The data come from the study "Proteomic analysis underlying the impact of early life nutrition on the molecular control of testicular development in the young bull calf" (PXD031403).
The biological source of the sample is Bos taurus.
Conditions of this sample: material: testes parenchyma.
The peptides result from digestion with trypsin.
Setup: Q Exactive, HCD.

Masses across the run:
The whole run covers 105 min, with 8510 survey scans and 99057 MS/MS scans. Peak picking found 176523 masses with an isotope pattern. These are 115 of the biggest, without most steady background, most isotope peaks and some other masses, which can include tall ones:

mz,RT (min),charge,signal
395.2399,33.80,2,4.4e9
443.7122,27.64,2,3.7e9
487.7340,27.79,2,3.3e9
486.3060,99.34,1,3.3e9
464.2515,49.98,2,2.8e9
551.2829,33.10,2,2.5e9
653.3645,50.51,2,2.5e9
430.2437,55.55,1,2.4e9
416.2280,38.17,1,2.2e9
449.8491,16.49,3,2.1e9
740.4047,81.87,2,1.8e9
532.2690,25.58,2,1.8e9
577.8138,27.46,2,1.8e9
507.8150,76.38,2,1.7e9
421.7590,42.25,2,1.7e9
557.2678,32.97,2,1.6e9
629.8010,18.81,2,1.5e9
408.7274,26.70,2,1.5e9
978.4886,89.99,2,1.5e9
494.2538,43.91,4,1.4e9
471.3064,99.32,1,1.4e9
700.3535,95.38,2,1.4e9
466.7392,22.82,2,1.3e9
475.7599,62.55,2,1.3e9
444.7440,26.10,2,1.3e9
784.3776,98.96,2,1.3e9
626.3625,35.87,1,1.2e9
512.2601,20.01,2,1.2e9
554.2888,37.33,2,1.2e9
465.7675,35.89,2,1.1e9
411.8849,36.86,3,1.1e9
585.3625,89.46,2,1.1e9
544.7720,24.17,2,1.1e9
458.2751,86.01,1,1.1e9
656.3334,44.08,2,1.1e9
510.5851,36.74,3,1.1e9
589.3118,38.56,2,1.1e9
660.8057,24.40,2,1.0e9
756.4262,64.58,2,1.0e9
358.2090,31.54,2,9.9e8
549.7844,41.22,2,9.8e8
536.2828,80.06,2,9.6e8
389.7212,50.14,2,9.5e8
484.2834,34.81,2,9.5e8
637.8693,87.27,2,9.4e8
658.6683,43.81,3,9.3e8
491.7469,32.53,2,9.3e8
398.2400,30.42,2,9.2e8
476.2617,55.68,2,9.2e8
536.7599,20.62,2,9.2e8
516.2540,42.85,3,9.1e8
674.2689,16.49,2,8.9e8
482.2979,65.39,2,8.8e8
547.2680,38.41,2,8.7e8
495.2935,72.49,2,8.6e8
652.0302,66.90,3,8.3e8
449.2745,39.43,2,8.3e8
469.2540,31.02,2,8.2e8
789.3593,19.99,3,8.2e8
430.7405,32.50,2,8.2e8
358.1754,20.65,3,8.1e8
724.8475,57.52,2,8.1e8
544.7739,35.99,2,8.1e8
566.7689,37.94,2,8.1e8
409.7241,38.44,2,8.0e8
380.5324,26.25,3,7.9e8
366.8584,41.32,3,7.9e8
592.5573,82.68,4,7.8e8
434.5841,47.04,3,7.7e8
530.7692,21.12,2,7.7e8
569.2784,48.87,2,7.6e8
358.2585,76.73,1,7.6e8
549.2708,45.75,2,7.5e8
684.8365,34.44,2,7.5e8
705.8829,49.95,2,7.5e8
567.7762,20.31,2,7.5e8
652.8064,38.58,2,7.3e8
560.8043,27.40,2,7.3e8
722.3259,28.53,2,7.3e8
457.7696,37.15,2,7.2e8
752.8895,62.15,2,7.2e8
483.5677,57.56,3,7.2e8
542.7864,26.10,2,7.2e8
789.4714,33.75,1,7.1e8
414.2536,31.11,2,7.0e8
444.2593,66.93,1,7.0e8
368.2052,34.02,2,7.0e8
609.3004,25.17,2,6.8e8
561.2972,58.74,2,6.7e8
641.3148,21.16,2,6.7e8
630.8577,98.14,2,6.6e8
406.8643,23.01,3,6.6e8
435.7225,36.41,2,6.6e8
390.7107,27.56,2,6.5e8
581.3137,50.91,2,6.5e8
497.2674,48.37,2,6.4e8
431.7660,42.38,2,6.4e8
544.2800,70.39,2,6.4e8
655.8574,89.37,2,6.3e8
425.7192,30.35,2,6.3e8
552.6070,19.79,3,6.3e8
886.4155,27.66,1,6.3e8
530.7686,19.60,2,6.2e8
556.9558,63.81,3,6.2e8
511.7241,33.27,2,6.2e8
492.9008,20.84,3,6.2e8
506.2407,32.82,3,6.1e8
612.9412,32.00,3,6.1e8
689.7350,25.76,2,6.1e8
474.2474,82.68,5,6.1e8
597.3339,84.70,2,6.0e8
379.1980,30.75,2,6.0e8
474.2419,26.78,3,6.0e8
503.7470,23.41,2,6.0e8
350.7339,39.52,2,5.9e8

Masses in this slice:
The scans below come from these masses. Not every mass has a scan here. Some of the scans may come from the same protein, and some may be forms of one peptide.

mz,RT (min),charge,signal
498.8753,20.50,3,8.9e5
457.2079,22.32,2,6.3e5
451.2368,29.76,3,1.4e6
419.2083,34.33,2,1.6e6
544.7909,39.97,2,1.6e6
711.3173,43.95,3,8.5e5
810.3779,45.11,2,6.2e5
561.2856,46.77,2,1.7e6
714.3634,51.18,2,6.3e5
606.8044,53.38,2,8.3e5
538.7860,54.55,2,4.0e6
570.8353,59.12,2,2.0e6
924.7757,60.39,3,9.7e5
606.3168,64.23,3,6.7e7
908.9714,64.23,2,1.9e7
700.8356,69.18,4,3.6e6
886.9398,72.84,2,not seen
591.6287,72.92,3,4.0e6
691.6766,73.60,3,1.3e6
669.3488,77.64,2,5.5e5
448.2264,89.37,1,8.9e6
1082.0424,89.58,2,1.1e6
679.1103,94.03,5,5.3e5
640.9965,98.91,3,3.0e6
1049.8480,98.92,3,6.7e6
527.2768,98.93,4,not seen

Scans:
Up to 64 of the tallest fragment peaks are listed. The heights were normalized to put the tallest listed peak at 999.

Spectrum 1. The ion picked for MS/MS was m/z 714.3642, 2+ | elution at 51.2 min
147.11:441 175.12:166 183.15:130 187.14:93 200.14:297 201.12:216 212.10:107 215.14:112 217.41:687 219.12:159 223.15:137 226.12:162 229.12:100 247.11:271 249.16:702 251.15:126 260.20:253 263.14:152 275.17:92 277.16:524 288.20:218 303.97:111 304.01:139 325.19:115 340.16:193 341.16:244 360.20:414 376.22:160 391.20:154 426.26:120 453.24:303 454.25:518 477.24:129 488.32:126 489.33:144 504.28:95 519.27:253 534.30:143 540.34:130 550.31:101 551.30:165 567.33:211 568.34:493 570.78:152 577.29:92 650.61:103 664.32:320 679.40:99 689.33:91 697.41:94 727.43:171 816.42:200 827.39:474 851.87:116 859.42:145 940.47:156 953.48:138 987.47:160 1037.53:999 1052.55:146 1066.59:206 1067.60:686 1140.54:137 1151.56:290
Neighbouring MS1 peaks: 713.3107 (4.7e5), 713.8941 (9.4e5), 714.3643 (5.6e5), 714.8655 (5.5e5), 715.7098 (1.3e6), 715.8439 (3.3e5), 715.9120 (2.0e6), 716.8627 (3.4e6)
Annotated peaks:
y1 +K: 147.11
y2 +Q: 275.17
y5 +SQS: 577.29
y6 +S: 664.32
y7 +Y: 827.39
y8 +L: 940.47
y9 +P: 1037.53
y9^2+: 519.27
y10 +N: 1151.56
b2 +YL: 277.16
b3 +N: 391.20
a2: 249.16
internal LNP: 325.19
Best candidate: YLNPLYSSQSQK 99%
From: Myotubularin related protein 6 (MTMR6, A0AAA9S5S3)

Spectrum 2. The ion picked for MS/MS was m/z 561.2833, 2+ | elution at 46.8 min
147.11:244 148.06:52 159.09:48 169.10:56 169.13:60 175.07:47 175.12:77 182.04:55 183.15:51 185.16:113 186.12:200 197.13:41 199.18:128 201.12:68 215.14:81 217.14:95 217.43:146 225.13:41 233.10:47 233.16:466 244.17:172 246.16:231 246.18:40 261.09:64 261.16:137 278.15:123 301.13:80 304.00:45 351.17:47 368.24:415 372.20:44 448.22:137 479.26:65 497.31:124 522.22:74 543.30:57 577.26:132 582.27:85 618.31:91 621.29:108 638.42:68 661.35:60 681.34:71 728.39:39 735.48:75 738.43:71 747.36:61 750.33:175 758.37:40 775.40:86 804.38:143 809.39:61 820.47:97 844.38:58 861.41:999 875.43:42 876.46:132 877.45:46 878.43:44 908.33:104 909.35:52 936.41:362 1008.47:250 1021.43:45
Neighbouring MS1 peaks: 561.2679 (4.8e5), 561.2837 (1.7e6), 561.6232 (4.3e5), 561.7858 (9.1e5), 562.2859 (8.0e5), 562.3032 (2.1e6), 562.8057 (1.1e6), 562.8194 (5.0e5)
Annotated peaks:
y1 +R: 175.12
y2 +A: 246.16
y4 +SD: 448.22
y5 +E: 577.26
y7 +GL: 747.36
y8 +G: 804.38
y9 +G: 861.41
y10 +F: 1008.47
b2 +IF: 261.16
y9-17: 844.38
a2: 233.16
Best candidate: IFGGGLESDAR 99%
From: HCLS1-associated protein X-1 (HAX1, Q2KIE2)

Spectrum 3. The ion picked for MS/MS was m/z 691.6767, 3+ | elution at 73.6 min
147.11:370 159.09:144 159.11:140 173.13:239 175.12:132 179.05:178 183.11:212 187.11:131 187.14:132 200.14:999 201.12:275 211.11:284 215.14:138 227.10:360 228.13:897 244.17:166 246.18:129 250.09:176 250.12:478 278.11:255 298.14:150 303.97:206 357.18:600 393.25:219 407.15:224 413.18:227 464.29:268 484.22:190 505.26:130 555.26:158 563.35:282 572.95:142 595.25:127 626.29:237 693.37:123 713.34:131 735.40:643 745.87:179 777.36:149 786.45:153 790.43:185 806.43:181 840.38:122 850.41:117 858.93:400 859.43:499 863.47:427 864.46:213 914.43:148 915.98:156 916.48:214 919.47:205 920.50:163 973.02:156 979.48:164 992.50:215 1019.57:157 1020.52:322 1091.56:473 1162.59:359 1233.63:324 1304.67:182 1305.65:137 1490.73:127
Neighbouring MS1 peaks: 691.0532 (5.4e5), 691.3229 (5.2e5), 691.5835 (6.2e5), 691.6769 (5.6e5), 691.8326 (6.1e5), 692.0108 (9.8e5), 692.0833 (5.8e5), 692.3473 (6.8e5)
Annotated peaks:
y1 +K: 147.11
y4 +EQT: 505.26
y6 +VK(cm): 790.43
y7 +E: 919.47
y8 +T: 1020.52
y9 +A: 1091.56
y10 +A: 1162.59
y11 +A: 1233.63
y12 +A: 1304.67
y13 +W: 1490.73
y13^2+: 745.87
y15^2+ +PE: 858.93
y15^3+: 572.95
b2 +NL: 228.13
b3 +E: 357.18
b7: 840.38
y15-17^2+: 850.41
y16-18^2+: 914.43
b2-17: 211.11
a2: 200.14
internal EP: 227.10
internal PEW: 413.18
internal PEWA: 484.22
internal PEWAA: 555.26
internal PEWAAA: 626.29
Imm-W: 159.09
y15^2+ 13C: 859.43
Best candidate: NLEPEWAAAATEVK(cm)EQTK 75%
From: Protein disulfide-isomerase A6 (PDIA6, A6QNL5), if the peptide is right

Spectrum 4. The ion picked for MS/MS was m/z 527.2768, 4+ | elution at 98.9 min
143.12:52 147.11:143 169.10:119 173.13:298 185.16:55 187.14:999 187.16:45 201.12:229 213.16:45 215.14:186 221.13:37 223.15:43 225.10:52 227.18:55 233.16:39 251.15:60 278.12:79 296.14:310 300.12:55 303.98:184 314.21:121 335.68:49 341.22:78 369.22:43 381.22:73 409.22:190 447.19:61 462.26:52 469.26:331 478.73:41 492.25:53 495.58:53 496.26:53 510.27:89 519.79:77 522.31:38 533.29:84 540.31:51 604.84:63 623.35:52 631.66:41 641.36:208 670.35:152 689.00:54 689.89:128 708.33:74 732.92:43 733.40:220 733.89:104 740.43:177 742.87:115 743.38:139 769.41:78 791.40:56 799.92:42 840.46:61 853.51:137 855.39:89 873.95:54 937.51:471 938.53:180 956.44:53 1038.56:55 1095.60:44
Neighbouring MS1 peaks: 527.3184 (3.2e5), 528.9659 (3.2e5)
Annotated peaks: none made
Best candidate: unidentified

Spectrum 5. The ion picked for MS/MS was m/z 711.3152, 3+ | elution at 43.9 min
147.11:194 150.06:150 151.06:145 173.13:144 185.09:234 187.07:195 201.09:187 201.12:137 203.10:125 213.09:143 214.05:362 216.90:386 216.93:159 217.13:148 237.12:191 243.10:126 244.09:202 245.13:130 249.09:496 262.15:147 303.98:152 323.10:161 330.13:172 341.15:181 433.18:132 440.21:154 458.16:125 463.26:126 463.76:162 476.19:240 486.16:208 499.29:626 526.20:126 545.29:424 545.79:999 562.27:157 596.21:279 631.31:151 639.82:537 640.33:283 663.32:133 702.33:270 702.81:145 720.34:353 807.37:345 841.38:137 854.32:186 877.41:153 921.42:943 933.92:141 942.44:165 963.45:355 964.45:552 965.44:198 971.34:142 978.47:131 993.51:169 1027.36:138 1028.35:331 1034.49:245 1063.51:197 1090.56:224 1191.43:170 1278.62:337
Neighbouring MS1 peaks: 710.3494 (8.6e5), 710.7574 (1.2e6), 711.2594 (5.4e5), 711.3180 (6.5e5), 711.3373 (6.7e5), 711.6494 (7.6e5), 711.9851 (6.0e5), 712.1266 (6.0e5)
Annotated peaks:
y2 +SR: 262.15
y4 +YH: 562.27
y5 +T: 663.32
y6 +G: 720.34
y7 +S: 807.37
y8 +N: 921.42
y9 +L: 1034.49
y11 +PF: 1278.62
y11^2+: 639.82
y15^2+: 841.38
y17^2+ +TT: 942.44
b2 +TM(ox): 249.09
b8: 854.32
y2-17: 245.13
y6-18: 702.33
y11-17^2+: 631.31
y17-17^2+: 933.92
b2-64: 185.09
b4-18: 433.18
Best candidate: TM(ox)TTNSSDPFLNSGTYHSR 99%
From: Transcriptional coactivator YAP1 (YAP1, F1MK73)

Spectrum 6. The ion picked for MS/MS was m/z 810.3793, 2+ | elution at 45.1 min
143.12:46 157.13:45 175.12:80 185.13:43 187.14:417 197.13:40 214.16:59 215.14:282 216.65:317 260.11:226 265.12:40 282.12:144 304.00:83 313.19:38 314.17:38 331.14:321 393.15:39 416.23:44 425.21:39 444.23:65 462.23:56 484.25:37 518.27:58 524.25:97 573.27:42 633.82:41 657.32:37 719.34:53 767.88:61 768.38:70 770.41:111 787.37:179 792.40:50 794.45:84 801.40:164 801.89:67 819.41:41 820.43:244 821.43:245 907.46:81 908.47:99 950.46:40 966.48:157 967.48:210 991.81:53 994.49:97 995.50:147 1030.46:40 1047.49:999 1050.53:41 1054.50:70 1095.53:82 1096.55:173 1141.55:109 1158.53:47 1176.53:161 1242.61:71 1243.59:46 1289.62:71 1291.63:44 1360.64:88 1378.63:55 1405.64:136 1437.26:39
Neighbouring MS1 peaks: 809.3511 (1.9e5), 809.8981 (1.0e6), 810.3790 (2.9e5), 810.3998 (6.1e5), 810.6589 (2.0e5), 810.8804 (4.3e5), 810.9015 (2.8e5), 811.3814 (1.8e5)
Annotated peaks:
y1 +R: 175.12
y7: 787.37
y9 +PY: 1047.49
y9^2+: 524.25
y10 +E: 1176.53
y11 +L: 1289.62
y12 +A: 1360.64
b2 +MQ: 260.11
b3 +A: 331.14
b4 +L: 444.23
b5 +E: 573.27
y9-17: 1030.46
y10-18: 1158.53
a4: 416.23
internal QAL: 313.19
internal ALE: 314.17
Best candidate: MQALEPYPANENSR 90%
From: mRNA cap guanine-N(7) methyltransferase (RNMT, A6H761)

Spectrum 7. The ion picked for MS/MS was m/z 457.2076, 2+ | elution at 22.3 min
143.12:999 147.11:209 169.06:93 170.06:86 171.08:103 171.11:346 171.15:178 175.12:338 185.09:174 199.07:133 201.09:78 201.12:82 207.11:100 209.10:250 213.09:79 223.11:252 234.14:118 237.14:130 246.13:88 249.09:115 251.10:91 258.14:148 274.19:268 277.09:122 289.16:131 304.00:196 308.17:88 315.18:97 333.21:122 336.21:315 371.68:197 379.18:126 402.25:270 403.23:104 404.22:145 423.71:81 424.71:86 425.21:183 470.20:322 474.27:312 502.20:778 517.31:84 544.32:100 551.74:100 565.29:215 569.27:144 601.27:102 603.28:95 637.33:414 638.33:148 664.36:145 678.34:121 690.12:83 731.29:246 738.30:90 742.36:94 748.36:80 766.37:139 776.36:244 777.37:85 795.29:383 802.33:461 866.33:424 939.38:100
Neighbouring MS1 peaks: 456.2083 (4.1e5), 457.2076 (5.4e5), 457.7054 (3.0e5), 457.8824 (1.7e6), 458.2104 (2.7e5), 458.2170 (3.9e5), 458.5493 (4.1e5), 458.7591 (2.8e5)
Annotated peaks:
y1 +R: 175.12
y2 +V: 274.19
y3 +E: 403.23
y4 +A: 474.27
y5 +Y: 637.33
y6 +E: 766.37
b2 +M(ox)E: 277.09
y6-18: 748.36
b2-64: 213.09
a2: 249.09
parent-64^2+: 425.21
Best candidate: M(ox)EYAEVR 99%
From: Geranylgeranyl transferase type-2 subunit alpha (RABGGTA, Q5EA80)

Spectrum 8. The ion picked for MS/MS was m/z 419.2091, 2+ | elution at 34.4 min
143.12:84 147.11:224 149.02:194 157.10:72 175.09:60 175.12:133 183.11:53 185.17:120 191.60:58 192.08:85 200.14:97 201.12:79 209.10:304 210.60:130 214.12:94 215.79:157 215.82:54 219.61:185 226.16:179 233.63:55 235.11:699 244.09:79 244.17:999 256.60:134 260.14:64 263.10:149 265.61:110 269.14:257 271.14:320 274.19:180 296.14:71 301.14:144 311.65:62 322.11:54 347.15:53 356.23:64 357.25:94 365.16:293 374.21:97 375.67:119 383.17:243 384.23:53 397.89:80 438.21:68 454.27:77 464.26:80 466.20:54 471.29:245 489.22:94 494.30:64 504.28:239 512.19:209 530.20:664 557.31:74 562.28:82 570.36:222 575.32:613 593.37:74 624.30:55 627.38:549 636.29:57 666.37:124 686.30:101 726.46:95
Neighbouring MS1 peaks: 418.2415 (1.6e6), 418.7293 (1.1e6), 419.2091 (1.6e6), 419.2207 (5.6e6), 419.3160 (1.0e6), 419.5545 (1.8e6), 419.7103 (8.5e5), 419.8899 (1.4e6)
Annotated peaks:
y1 +R: 175.12
y2 +V: 274.19
y4 +TE: 504.28
y5 +A: 575.32
b2 +DF: 263.10
y5-18: 557.31
a2: 235.11
Best candidate: DFATEVR 95%
From: Signal transducing adaptor molecule 2 (STAM2, G3N315)
Likely interfering peptide: AHSSM(ox)VGVNLPK (3+, m/z 419.22): y1 147.11, b2 209.10, y2 244.17, b3 296.14, y3 357.25, b4 383.17, y4 471.29, b5 530.20, y5 570.36, y6 627.38, b7 686.30, y7 726.46

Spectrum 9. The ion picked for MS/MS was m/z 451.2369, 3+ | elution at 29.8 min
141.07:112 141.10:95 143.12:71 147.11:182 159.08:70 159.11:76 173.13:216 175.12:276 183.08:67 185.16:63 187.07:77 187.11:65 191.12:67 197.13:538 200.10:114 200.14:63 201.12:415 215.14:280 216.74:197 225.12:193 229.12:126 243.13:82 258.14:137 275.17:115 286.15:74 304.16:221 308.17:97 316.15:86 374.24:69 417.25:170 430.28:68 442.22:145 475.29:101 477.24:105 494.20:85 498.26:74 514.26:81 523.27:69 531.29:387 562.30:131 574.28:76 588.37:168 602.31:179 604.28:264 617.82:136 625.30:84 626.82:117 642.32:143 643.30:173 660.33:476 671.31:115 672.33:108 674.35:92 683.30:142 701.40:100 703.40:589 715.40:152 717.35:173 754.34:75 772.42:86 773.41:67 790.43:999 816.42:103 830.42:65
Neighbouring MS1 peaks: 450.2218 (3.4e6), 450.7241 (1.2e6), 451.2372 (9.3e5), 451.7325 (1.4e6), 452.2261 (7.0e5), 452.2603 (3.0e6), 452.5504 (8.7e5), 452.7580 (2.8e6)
Annotated peaks:
y1 +K: 147.11
y5^2+: 225.12
y8 +NGP: 717.35
y9 +V: 816.42
y10^2+ +H: 477.24
y12^2+ +GL: 562.30
y13^2+ +E: 626.82
b2 +VE: 229.12
y13-18^2+: 617.82
a2: 201.12
a3: 258.14
Best candidate: VEGLHVNGPTGGSK 98%
From: Mesoderm induction early response protein 1 (MIER1, A0AAA9TJW3)

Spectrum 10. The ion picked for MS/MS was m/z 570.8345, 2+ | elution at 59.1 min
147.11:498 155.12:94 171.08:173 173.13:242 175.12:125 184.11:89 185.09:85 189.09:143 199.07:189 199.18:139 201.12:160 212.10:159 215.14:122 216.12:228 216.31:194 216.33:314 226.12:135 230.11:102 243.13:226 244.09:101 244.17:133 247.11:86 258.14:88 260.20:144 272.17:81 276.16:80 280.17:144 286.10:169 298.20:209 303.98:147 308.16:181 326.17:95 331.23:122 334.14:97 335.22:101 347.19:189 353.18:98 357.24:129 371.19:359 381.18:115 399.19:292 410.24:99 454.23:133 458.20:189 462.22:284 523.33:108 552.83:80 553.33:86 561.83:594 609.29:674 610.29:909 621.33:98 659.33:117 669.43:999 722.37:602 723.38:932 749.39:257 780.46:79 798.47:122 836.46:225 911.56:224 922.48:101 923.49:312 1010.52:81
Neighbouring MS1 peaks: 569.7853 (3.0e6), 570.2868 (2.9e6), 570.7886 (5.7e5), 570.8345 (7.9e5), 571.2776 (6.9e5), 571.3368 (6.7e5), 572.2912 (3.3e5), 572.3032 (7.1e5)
Annotated peaks:
y1 +K: 147.11
y2 +L: 260.20
y3 +A: 331.23
y6 +PQL: 669.43
y6^2+: 335.22
y7 +E: 798.47
y8 +L: 911.56
b2 +QT: 230.11
y7-18: 780.46
b2-18: 212.10
b3-17: 326.17
b4-18: 454.23
parent-18^2+: 561.83
internal PQLA: 410.24
internal PQLAL: 523.33
Best candidate: QTLEPQLALK 99%
From: Activin receptor type-1-like (ACVRL1, F1MIW7)
Likely interfering peptide: ESSLLFDAEK (2+, m/z 569.79): y2 276.16, y3 347.19, y4 462.22, y5 609.29, y6 722.37

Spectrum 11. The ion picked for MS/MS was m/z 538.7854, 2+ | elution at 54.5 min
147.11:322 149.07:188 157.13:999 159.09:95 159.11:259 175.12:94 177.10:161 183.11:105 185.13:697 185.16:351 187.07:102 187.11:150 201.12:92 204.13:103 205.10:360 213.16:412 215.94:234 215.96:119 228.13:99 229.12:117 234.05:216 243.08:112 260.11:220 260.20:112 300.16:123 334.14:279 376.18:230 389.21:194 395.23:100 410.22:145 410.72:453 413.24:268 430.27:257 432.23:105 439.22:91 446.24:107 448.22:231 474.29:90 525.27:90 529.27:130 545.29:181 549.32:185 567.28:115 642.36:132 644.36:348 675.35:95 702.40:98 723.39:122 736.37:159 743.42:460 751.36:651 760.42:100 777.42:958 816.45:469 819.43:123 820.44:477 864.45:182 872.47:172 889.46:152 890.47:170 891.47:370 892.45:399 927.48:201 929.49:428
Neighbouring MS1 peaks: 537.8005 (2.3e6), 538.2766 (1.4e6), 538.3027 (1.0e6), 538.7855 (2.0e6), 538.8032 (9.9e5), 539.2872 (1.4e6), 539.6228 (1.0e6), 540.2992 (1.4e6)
Annotated peaks:
y1 +K: 147.11
y3 +YE: 439.22
y4 +Q: 567.28
y6 +PL: 777.42
y6^2+: 389.21
y7 +D: 892.45
b2 +AL: 185.13
b3 +D: 300.16
a2: 157.13
Best candidate: ALDPLQYEK 98%
From: Geranylgeranyl transferase type-2 subunit alpha (RABGGTA, Q5EA80)

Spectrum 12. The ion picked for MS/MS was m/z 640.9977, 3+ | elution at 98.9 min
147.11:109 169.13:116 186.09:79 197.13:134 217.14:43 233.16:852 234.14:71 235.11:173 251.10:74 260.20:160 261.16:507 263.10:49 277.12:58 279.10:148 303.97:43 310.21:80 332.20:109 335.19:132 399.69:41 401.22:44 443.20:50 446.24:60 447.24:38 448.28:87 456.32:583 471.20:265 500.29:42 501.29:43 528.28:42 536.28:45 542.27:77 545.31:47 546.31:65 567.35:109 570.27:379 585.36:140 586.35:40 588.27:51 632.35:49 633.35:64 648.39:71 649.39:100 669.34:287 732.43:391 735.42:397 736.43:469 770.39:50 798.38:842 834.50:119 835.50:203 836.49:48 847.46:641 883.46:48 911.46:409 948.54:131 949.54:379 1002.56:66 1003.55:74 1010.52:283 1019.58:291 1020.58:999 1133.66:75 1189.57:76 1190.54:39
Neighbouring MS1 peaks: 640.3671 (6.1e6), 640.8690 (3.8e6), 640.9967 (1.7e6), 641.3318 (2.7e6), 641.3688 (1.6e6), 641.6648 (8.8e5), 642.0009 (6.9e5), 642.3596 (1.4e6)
Annotated peaks:
y1 +K: 147.11
y2 +L: 260.20
y4 +PV: 456.32
y5 +E: 585.36
y6 +F: 732.43
y7 +D: 847.46
y8 +Y: 1010.52
b2 +DF: 263.10
b4 +AH: 471.20
b5 +V: 570.27
b6 +V: 669.34
b7 +E: 798.38
b7^2+: 399.69
b8 +I: 911.46
y5-18: 567.35
a2: 235.11
a4: 443.20
a5: 542.27
a7: 770.39
a8: 883.46
internal PV-28: 169.13
internal PV: 197.13
internal YD-28: 251.10
internal FE: 277.12
internal YD: 279.10
internal PVL: 310.21
Best candidate: DFAHVVEIYDFEPVLK 99%
From: R3H domain and coiled-coil containing 1 (R3HCC1, F1MFT2)
Likely interfering peptide: FLANVSTVLTSK (2+, m/z 640.37): y2 234.14, b2 261.16, b3 332.20, y3 335.19, b4 446.24, y4 448.28, b5 545.31, y6 648.39, y7 735.42, y8 834.50, y9 948.54, y10 1019.58

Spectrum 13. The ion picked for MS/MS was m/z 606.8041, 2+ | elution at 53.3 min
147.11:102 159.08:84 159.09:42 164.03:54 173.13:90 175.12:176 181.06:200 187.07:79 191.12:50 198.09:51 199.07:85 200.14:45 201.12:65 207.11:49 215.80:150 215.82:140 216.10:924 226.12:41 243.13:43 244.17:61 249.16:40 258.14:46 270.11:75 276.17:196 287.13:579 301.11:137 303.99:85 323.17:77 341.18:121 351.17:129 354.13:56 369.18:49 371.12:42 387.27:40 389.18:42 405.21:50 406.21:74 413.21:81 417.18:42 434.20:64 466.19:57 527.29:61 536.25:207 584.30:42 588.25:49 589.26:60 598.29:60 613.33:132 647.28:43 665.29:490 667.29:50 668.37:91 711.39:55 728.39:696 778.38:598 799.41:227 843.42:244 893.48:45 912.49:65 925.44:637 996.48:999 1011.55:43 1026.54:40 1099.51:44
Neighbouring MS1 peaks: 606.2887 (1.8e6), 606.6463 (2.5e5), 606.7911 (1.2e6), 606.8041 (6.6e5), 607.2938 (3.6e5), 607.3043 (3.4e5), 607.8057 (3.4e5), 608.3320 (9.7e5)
Annotated peaks:
y1 +K: 147.11
y3 +HE: 413.21
y5 +SL: 613.33
y6 +W: 799.41
y7 +L: 912.49
y8 +N: 1026.54
b2 +DA: 187.07
b3 +N: 301.11
y2-18: 258.14
a2: 159.08
parent-17^2+: 598.29
Imm-W: 159.09
Best candidate: DANLWSLHEK 90%
From: Serine hydroxymethyltransferase, cytosolic (SHMT1, Q5E9P9)

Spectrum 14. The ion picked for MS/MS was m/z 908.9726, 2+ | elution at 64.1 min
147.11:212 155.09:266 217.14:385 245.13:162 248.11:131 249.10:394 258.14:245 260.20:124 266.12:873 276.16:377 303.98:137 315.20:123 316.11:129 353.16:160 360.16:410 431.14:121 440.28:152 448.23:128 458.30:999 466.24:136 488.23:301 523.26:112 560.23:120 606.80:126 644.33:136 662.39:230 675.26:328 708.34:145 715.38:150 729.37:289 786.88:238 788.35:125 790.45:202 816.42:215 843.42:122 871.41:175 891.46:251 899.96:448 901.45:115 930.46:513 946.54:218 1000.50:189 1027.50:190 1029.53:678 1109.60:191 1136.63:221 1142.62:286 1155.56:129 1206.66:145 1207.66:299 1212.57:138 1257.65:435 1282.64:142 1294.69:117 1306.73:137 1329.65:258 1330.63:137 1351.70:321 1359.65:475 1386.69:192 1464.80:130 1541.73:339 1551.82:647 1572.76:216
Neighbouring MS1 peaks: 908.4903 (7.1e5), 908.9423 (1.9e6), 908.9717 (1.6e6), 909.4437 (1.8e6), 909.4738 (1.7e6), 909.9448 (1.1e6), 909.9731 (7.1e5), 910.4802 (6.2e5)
Annotated peaks:
y1 +K: 147.11
y2 +I: 260.20
y4 +PT: 458.30
y6 +GF: 662.39
y7 +Q: 790.45
y9 +GV: 946.54
y10 +Y: 1109.60
y12 +GQ: 1294.69
y13 +G: 1351.70
y14 +L: 1464.80
y15 +S: 1551.82
b2 +HQ: 266.12
b3 +S: 353.16
b4 +L: 466.24
b5 +G: 523.26
b7 +GQ: 708.34
b8 +Y: 871.41
b10 +GV: 1027.50
b11 +Q: 1155.56
b12 +G: 1212.57
b12^2+: 606.80
b13 +F: 1359.65
y4-18: 440.28
b2-18: 248.11
b2-17: 249.10
b4-18: 448.23
parent-18^2+: 899.96
internal SLG: 258.14
Best candidate: HQSLGGQYGVQGFPTIK 99%
From: Protein disulfide-isomerase A6 (PDIA6, A6QNL5)

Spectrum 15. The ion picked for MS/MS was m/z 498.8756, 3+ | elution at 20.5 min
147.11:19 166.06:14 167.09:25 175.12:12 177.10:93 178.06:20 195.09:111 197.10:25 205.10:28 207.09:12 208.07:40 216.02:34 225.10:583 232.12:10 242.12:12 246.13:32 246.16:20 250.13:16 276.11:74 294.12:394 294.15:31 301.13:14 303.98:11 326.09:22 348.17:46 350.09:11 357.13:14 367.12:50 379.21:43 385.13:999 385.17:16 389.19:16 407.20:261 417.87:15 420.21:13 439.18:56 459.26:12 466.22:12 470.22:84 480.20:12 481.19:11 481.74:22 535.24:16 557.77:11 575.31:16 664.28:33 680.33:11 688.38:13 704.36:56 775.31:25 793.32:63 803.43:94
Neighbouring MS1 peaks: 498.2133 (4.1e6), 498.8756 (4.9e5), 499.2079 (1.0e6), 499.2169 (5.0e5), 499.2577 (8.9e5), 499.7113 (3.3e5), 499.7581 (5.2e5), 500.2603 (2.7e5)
Annotated peaks: none made
Best candidate: not identified

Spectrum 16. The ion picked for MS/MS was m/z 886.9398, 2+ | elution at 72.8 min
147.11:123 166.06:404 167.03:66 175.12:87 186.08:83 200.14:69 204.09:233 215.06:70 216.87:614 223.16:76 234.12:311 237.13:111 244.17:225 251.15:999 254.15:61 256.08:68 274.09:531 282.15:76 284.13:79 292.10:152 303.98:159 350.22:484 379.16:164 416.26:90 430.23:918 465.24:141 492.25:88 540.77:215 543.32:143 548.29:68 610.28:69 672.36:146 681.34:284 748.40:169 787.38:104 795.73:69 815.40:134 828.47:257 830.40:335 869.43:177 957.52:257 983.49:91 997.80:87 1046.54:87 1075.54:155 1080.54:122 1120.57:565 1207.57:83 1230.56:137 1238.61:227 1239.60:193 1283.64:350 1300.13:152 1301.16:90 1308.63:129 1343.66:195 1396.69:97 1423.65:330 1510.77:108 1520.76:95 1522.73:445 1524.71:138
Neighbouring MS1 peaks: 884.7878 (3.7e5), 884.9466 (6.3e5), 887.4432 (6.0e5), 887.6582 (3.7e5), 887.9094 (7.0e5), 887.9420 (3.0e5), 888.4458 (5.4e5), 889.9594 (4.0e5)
Annotated peaks:
y1 +K: 147.11
y4 +PGE: 430.23
y5 +L: 543.32
y6 +E: 672.36
y7 +D: 787.38
y11: 1207.57
y12 +T: 1308.63
y13 +D: 1423.65
y14 +V: 1522.73
y15^2+ +H: 830.40
b2 +IH: 251.15
b3 +V: 350.22
b4 +D: 465.24
b11: 1230.56
b12 +L: 1343.66
b5-18: 548.29
b8-18: 869.43
a2: 223.16
internal PGE: 284.13
Best candidate: IHVDTSSFVDELPGEK 99%
From: R3H domain and coiled-coil containing 1 (R3HCC1, F1MFT2)

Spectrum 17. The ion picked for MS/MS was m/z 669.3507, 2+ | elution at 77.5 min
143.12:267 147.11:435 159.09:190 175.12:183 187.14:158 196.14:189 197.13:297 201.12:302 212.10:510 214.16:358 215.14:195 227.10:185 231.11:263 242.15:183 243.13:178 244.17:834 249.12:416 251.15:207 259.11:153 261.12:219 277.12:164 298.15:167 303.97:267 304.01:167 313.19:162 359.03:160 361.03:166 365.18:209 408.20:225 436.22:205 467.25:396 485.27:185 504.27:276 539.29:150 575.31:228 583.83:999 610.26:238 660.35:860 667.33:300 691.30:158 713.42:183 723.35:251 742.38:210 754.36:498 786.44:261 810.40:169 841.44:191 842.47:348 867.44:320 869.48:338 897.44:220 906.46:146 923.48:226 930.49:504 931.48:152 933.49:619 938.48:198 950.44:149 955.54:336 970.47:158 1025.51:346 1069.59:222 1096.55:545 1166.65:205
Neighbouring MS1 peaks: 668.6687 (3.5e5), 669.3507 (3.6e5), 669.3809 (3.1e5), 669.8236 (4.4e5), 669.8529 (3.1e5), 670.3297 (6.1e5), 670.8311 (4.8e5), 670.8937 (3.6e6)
Annotated peaks:
y1 +K: 147.11
y4 +LED: 504.27
y5 +Y: 667.33
y6 +S: 754.36
y7 +L: 867.44
y8 +A: 938.48
y9 +S: 1025.51
y10 +A: 1096.55
b2 +QL: 242.15
b3 +A: 313.19
b9-17: 930.49
a2: 214.16
parent-18^2+: 660.35
Best candidate: QLASALSYLEDK 99%
From: Tyrosine-protein kinase (JAK1, A0ABI0P1V8)
Likely interfering peptide: AVPNLEELNIPK (2+, m/z 668.88): y2 244.17, y6 713.42, y8 955.54, y9 1069.59, y10 1166.65

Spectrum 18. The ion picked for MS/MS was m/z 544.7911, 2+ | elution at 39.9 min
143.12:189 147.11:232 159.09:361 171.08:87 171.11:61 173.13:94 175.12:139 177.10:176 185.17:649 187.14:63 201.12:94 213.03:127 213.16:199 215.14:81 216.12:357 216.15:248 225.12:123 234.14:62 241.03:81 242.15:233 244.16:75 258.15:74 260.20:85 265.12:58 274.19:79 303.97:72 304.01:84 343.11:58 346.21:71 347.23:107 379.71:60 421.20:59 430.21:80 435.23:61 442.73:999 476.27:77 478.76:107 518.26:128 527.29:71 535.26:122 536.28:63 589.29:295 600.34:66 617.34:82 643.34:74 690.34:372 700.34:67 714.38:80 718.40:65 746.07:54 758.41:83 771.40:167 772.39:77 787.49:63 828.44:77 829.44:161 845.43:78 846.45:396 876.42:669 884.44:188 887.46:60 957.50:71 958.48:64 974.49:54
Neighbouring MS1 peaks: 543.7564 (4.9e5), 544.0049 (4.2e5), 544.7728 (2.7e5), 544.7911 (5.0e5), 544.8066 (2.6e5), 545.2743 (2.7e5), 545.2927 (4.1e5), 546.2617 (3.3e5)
Annotated peaks:
y1 +K: 147.11
y3 +AQ: 346.21
y5 +GD: 518.26
y7 +TA: 690.34
y8 +W: 876.42
b2 +VI: 213.16
y2-17: 258.15
a2: 185.17
parent-17^2+: 536.28
Imm-W: 159.09
Best candidate: VIWTAGDAQK 99%
From: Geranylgeranyl transferase type-2 subunit alpha (RABGGTA, Q5EA80)
Likely interfering peptide: LQQEIESLK (2+, m/z 544.30): b2 242.15, y2 260.20, y3 347.23, y4 476.27, y6 718.40, y7 846.45

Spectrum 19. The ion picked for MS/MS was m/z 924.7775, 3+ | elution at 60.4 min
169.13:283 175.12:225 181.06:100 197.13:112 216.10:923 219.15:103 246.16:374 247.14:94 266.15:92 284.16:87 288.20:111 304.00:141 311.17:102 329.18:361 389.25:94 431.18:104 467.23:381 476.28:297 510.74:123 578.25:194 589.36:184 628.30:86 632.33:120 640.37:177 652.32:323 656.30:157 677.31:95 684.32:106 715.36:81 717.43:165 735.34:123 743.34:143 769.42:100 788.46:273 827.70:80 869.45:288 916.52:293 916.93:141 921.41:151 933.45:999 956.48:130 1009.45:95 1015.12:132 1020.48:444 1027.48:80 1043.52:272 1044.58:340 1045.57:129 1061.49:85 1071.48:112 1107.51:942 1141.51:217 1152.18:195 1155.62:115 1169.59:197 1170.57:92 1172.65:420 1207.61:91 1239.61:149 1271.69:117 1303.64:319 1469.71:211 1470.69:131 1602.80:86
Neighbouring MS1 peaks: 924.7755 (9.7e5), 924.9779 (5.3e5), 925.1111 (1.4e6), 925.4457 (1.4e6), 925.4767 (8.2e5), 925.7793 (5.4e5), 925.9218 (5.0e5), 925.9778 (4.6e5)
Annotated peaks:
y1 +R: 175.12
y2 +L: 288.20
y8: 933.45
y8^2+: 467.23
y9 +S: 1020.48
y9^2+: 510.74
y10 +S: 1107.51
y12 +PV: 1303.64
y12^2+: 652.32
b2 +SQ: 216.10
b3 +L: 329.18
b6 +PTL: 640.37
b7 +E: 769.42
b14: 1469.71
y8-64: 869.45
y9-64: 956.48
y10-64: 1043.52
b3-18: 311.17
internal PV-28: 169.13
internal PV: 197.13
internal PVS-18: 266.15
internal PVS: 284.16
internal PTLEQD: 684.32
Best candidate: SQLPTLEQDGGTQNPVSSPGM(ox)SQELR 90%
From: Transcriptional coactivator YAP1 (YAP1, F1MK73)
Likely interfering peptide: VFSDEVQQQAQLSTIR (2+, m/z 924.98): b2 247.14, y4 476.28, b5 578.25, y5 589.36, b6 677.31, y6 717.43, y7 788.46, y8 916.52, y9 1044.58, b9 1061.49, y10 1172.65

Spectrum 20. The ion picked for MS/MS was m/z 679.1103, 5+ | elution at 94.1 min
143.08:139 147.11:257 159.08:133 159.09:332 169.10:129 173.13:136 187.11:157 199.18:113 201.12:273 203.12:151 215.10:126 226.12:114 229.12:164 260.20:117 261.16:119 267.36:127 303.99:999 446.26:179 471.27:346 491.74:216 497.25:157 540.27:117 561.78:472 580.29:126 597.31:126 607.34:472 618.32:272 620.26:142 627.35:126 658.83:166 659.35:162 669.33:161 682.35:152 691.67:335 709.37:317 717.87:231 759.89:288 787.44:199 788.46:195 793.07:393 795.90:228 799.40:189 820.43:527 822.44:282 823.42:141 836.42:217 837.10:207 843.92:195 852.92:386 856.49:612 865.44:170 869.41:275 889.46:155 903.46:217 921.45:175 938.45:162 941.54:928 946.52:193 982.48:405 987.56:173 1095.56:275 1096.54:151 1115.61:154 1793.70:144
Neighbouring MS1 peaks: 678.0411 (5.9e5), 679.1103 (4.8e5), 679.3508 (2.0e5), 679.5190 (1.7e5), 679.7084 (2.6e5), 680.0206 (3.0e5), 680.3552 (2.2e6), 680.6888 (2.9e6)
Annotated peaks: none made
Best candidate: unassigned

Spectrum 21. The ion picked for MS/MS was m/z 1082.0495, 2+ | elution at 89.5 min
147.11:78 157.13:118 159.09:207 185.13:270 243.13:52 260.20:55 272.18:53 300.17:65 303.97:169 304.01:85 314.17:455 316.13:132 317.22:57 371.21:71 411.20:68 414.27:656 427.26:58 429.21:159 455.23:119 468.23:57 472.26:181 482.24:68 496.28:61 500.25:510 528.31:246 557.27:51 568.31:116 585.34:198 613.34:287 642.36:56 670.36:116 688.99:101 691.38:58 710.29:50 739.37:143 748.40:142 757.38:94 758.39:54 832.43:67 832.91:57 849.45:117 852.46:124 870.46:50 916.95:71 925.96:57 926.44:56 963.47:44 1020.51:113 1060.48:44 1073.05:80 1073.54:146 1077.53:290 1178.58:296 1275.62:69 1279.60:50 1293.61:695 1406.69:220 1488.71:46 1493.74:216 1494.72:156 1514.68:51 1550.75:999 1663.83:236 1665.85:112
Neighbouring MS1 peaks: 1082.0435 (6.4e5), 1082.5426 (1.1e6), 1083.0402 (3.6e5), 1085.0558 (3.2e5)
Annotated peaks:
y1 +K: 147.11
y2 +L: 260.20
y3 +G: 317.22
y4 +P: 414.27
y5 +N: 528.31
y6 +Y: 691.38
y7 +G: 748.40
y8 +T: 849.45
y10 +GN: 1020.51
y11 +G: 1077.53
y12 +T: 1178.58
y13 +D: 1293.61
y14 +I: 1406.69
y15 +S: 1493.74
y16 +G: 1550.75
y17 +L: 1663.83
y17^2+: 832.43
b2 +AL: 185.13
b3 +E: 314.17
b4 +W: 500.25
b5 +L: 613.34
b6 +G: 670.36
b7 +S: 757.38
b8 +I: 870.46
y18-17^2+: 916.95
b4-18: 482.24
b7-18: 739.37
b8-18: 852.46
a2: 157.13
a4: 472.26
a5: 585.34
a6: 642.36
parent-17^2+: 1073.54
internal LE: 243.13
internal WL-28: 272.18
internal WL: 300.17
internal EW: 316.13
internal LEW: 429.21
Imm-W: 159.09
Best candidate: ALEWLGSIDTGGNTGYNPGLK 90%
From: Ig heavy chain variable region (A0A6B9SBF3)

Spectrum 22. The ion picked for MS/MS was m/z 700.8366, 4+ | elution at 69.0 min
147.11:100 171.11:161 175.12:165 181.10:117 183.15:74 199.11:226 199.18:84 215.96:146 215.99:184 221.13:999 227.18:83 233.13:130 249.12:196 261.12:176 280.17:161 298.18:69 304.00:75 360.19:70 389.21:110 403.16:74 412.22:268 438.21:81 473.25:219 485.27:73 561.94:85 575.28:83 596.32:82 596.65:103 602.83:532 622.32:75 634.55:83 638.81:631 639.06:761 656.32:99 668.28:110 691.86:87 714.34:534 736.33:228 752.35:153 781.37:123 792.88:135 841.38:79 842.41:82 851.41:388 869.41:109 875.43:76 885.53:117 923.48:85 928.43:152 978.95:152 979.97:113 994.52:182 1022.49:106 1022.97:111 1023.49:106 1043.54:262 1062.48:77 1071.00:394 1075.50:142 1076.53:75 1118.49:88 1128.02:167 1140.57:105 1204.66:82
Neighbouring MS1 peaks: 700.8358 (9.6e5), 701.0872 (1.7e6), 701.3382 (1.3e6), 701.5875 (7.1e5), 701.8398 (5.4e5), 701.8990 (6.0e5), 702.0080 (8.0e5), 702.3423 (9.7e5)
Annotated peaks:
y1 +R: 175.12
y3 +VD: 389.21
y5 +AD: 575.28
y8 +GDK: 875.43
y8^2+: 438.21
y10 +AE: 1075.50
y12^2+ +HV: 656.32
y13^2+ +C(cam): 736.33
y14^2+ +I: 792.88
y15^2+ +V: 842.41
y15^3+: 561.94
y17^2+ +GD: 928.43
y18^2+ +T: 978.95
y20^2+ +PS: 1071.00
y20^3+: 714.34
y21^2+ +N: 1128.02
y21^3+: 752.35
y24^3+ +PTV: 851.41
y24^4+: 638.81
b2 +TF: 249.12
y20-17^2+: 1062.48
a2: 221.13
internal VA: 171.11
internal PT-18: 181.10
internal PT: 199.11
internal PTV-18: 280.17
internal PTV: 298.18
internal PTVN: 412.22
y24^4+ 13C: 639.06
Best candidate: TFPTVNPSTGDVIC(cam)HVAEGDKADVDR 99%
From: Aldehyde dehydrogenase, mitochondrial (ALDH2, P20000)

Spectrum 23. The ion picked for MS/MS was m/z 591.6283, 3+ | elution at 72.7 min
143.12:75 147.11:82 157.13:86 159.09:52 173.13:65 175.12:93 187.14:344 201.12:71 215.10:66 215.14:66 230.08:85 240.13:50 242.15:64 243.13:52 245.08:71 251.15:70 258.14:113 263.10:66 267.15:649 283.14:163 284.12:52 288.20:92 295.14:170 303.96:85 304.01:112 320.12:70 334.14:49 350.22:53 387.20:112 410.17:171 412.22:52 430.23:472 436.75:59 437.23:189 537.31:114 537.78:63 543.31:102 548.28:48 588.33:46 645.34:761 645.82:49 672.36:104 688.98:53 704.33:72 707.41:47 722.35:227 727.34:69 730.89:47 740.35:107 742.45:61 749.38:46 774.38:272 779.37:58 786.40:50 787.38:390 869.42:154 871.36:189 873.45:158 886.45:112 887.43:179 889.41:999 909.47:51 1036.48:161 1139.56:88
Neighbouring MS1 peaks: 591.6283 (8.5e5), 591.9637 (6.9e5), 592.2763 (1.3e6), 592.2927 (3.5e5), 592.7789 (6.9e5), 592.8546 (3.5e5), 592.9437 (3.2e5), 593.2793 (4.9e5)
Same neutral mass as scan 16, at another charge and at about the same time. Shared peaks include scan 16's b2, b3, y1, y4, y5, y6 and y7.
Annotated peaks:
y1 +K: 147.11
y4 +PGE: 430.23
y5 +L: 543.31
y6 +E: 672.36
y7 +D: 787.38
y8 +V: 886.45
b2 +IH: 251.15
b3 +V: 350.22
b7: 740.35
b8 +F: 887.43
y2-18: 258.14
y4-18: 412.22
y12-18^2+: 645.82
b5-18: 548.28
b7-18: 722.35
b8-18: 869.42
internal PGE: 284.12
Best candidate: IHVDTSSFVDELPGEK 99%
From: R3H domain and coiled-coil containing 1 (R3HCC1, F1MFT2)
Likely interfering peptide: FFDEPMELR (2+, m/z 592.28): y1 175.12, y2 288.20, b2 295.14, b3 410.17, y5 645.34, y6 774.38, y7 889.41, y8 1036.48

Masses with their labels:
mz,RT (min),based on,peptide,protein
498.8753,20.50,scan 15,unknown,-
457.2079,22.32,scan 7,M(ox)EYAEVR,RABGGTA
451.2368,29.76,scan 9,VEGLHVNGPTGGSK,MIER1
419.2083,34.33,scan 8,DFATEVR,STAM2
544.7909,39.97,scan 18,VIWTAGDAQK,RABGGTA
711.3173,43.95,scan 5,TM(ox)TTNSSDPFLNSGTYHSR,YAP1
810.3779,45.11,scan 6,MQALEPYPANENSR,RNMT
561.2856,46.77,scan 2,IFGGGLESDAR,HAX1
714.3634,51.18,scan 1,YLNPLYSSQSQK,MTMR6
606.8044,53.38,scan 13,DANLWSLHEK,SHMT1
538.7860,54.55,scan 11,ALDPLQYEK,RABGGTA
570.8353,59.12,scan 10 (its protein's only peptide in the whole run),QTLEPQLALK,ACVRL1 (rests on one peptide)
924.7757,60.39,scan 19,SQLPTLEQDGGTQNPVSSPGM(ox)SQELR,YAP1
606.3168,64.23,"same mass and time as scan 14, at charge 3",HQSLGGQYGVQGFPTIK,PDIA6
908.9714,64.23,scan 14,HQSLGGQYGVQGFPTIK,PDIA6
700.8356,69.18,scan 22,TFPTVNPSTGDVIC(cam)HVAEGDKADVDR,ALDH2
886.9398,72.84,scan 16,IHVDTSSFVDELPGEK,R3HCC1
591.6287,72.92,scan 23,IHVDTSSFVDELPGEK,R3HCC1
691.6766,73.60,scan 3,NLEPEWAAAATEVK(cm)EQTK (uncertain),"PDIA6, if the peptide is right"
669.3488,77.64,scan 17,QLASALSYLEDK,JAK1
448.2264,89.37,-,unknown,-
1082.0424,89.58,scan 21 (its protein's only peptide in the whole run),ALEWLGSIDTGGNTGYNPGLK,Ig heavy chain variable region (A0A6B9SBF3) (rests on one peptide)
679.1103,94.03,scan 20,unknown,-
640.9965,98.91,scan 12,DFAHVVEIYDFEPVLK,R3HCC1
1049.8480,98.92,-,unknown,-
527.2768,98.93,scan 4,unknown,-

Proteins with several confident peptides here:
- Scans 5 and 19: 2 peptides of Transcriptional coactivator YAP1 (YAP1, F1MK73). These scans cover residues 355-399 of its 509 residues.
- Scans 7, 11 and 18: 3 peptides of Geranylgeranyl transferase type-2 subunit alpha (RABGGTA, Q5EA80). These scans cover residues 320-329, 394-402 and 438-444 of its 567 residues.
- Scans 12, 16 and 23: 2 peptides of R3H domain and coiled-coil containing 1 (R3HCC1, F1MFT2). These scans cover residues 347-378 of its 490 residues.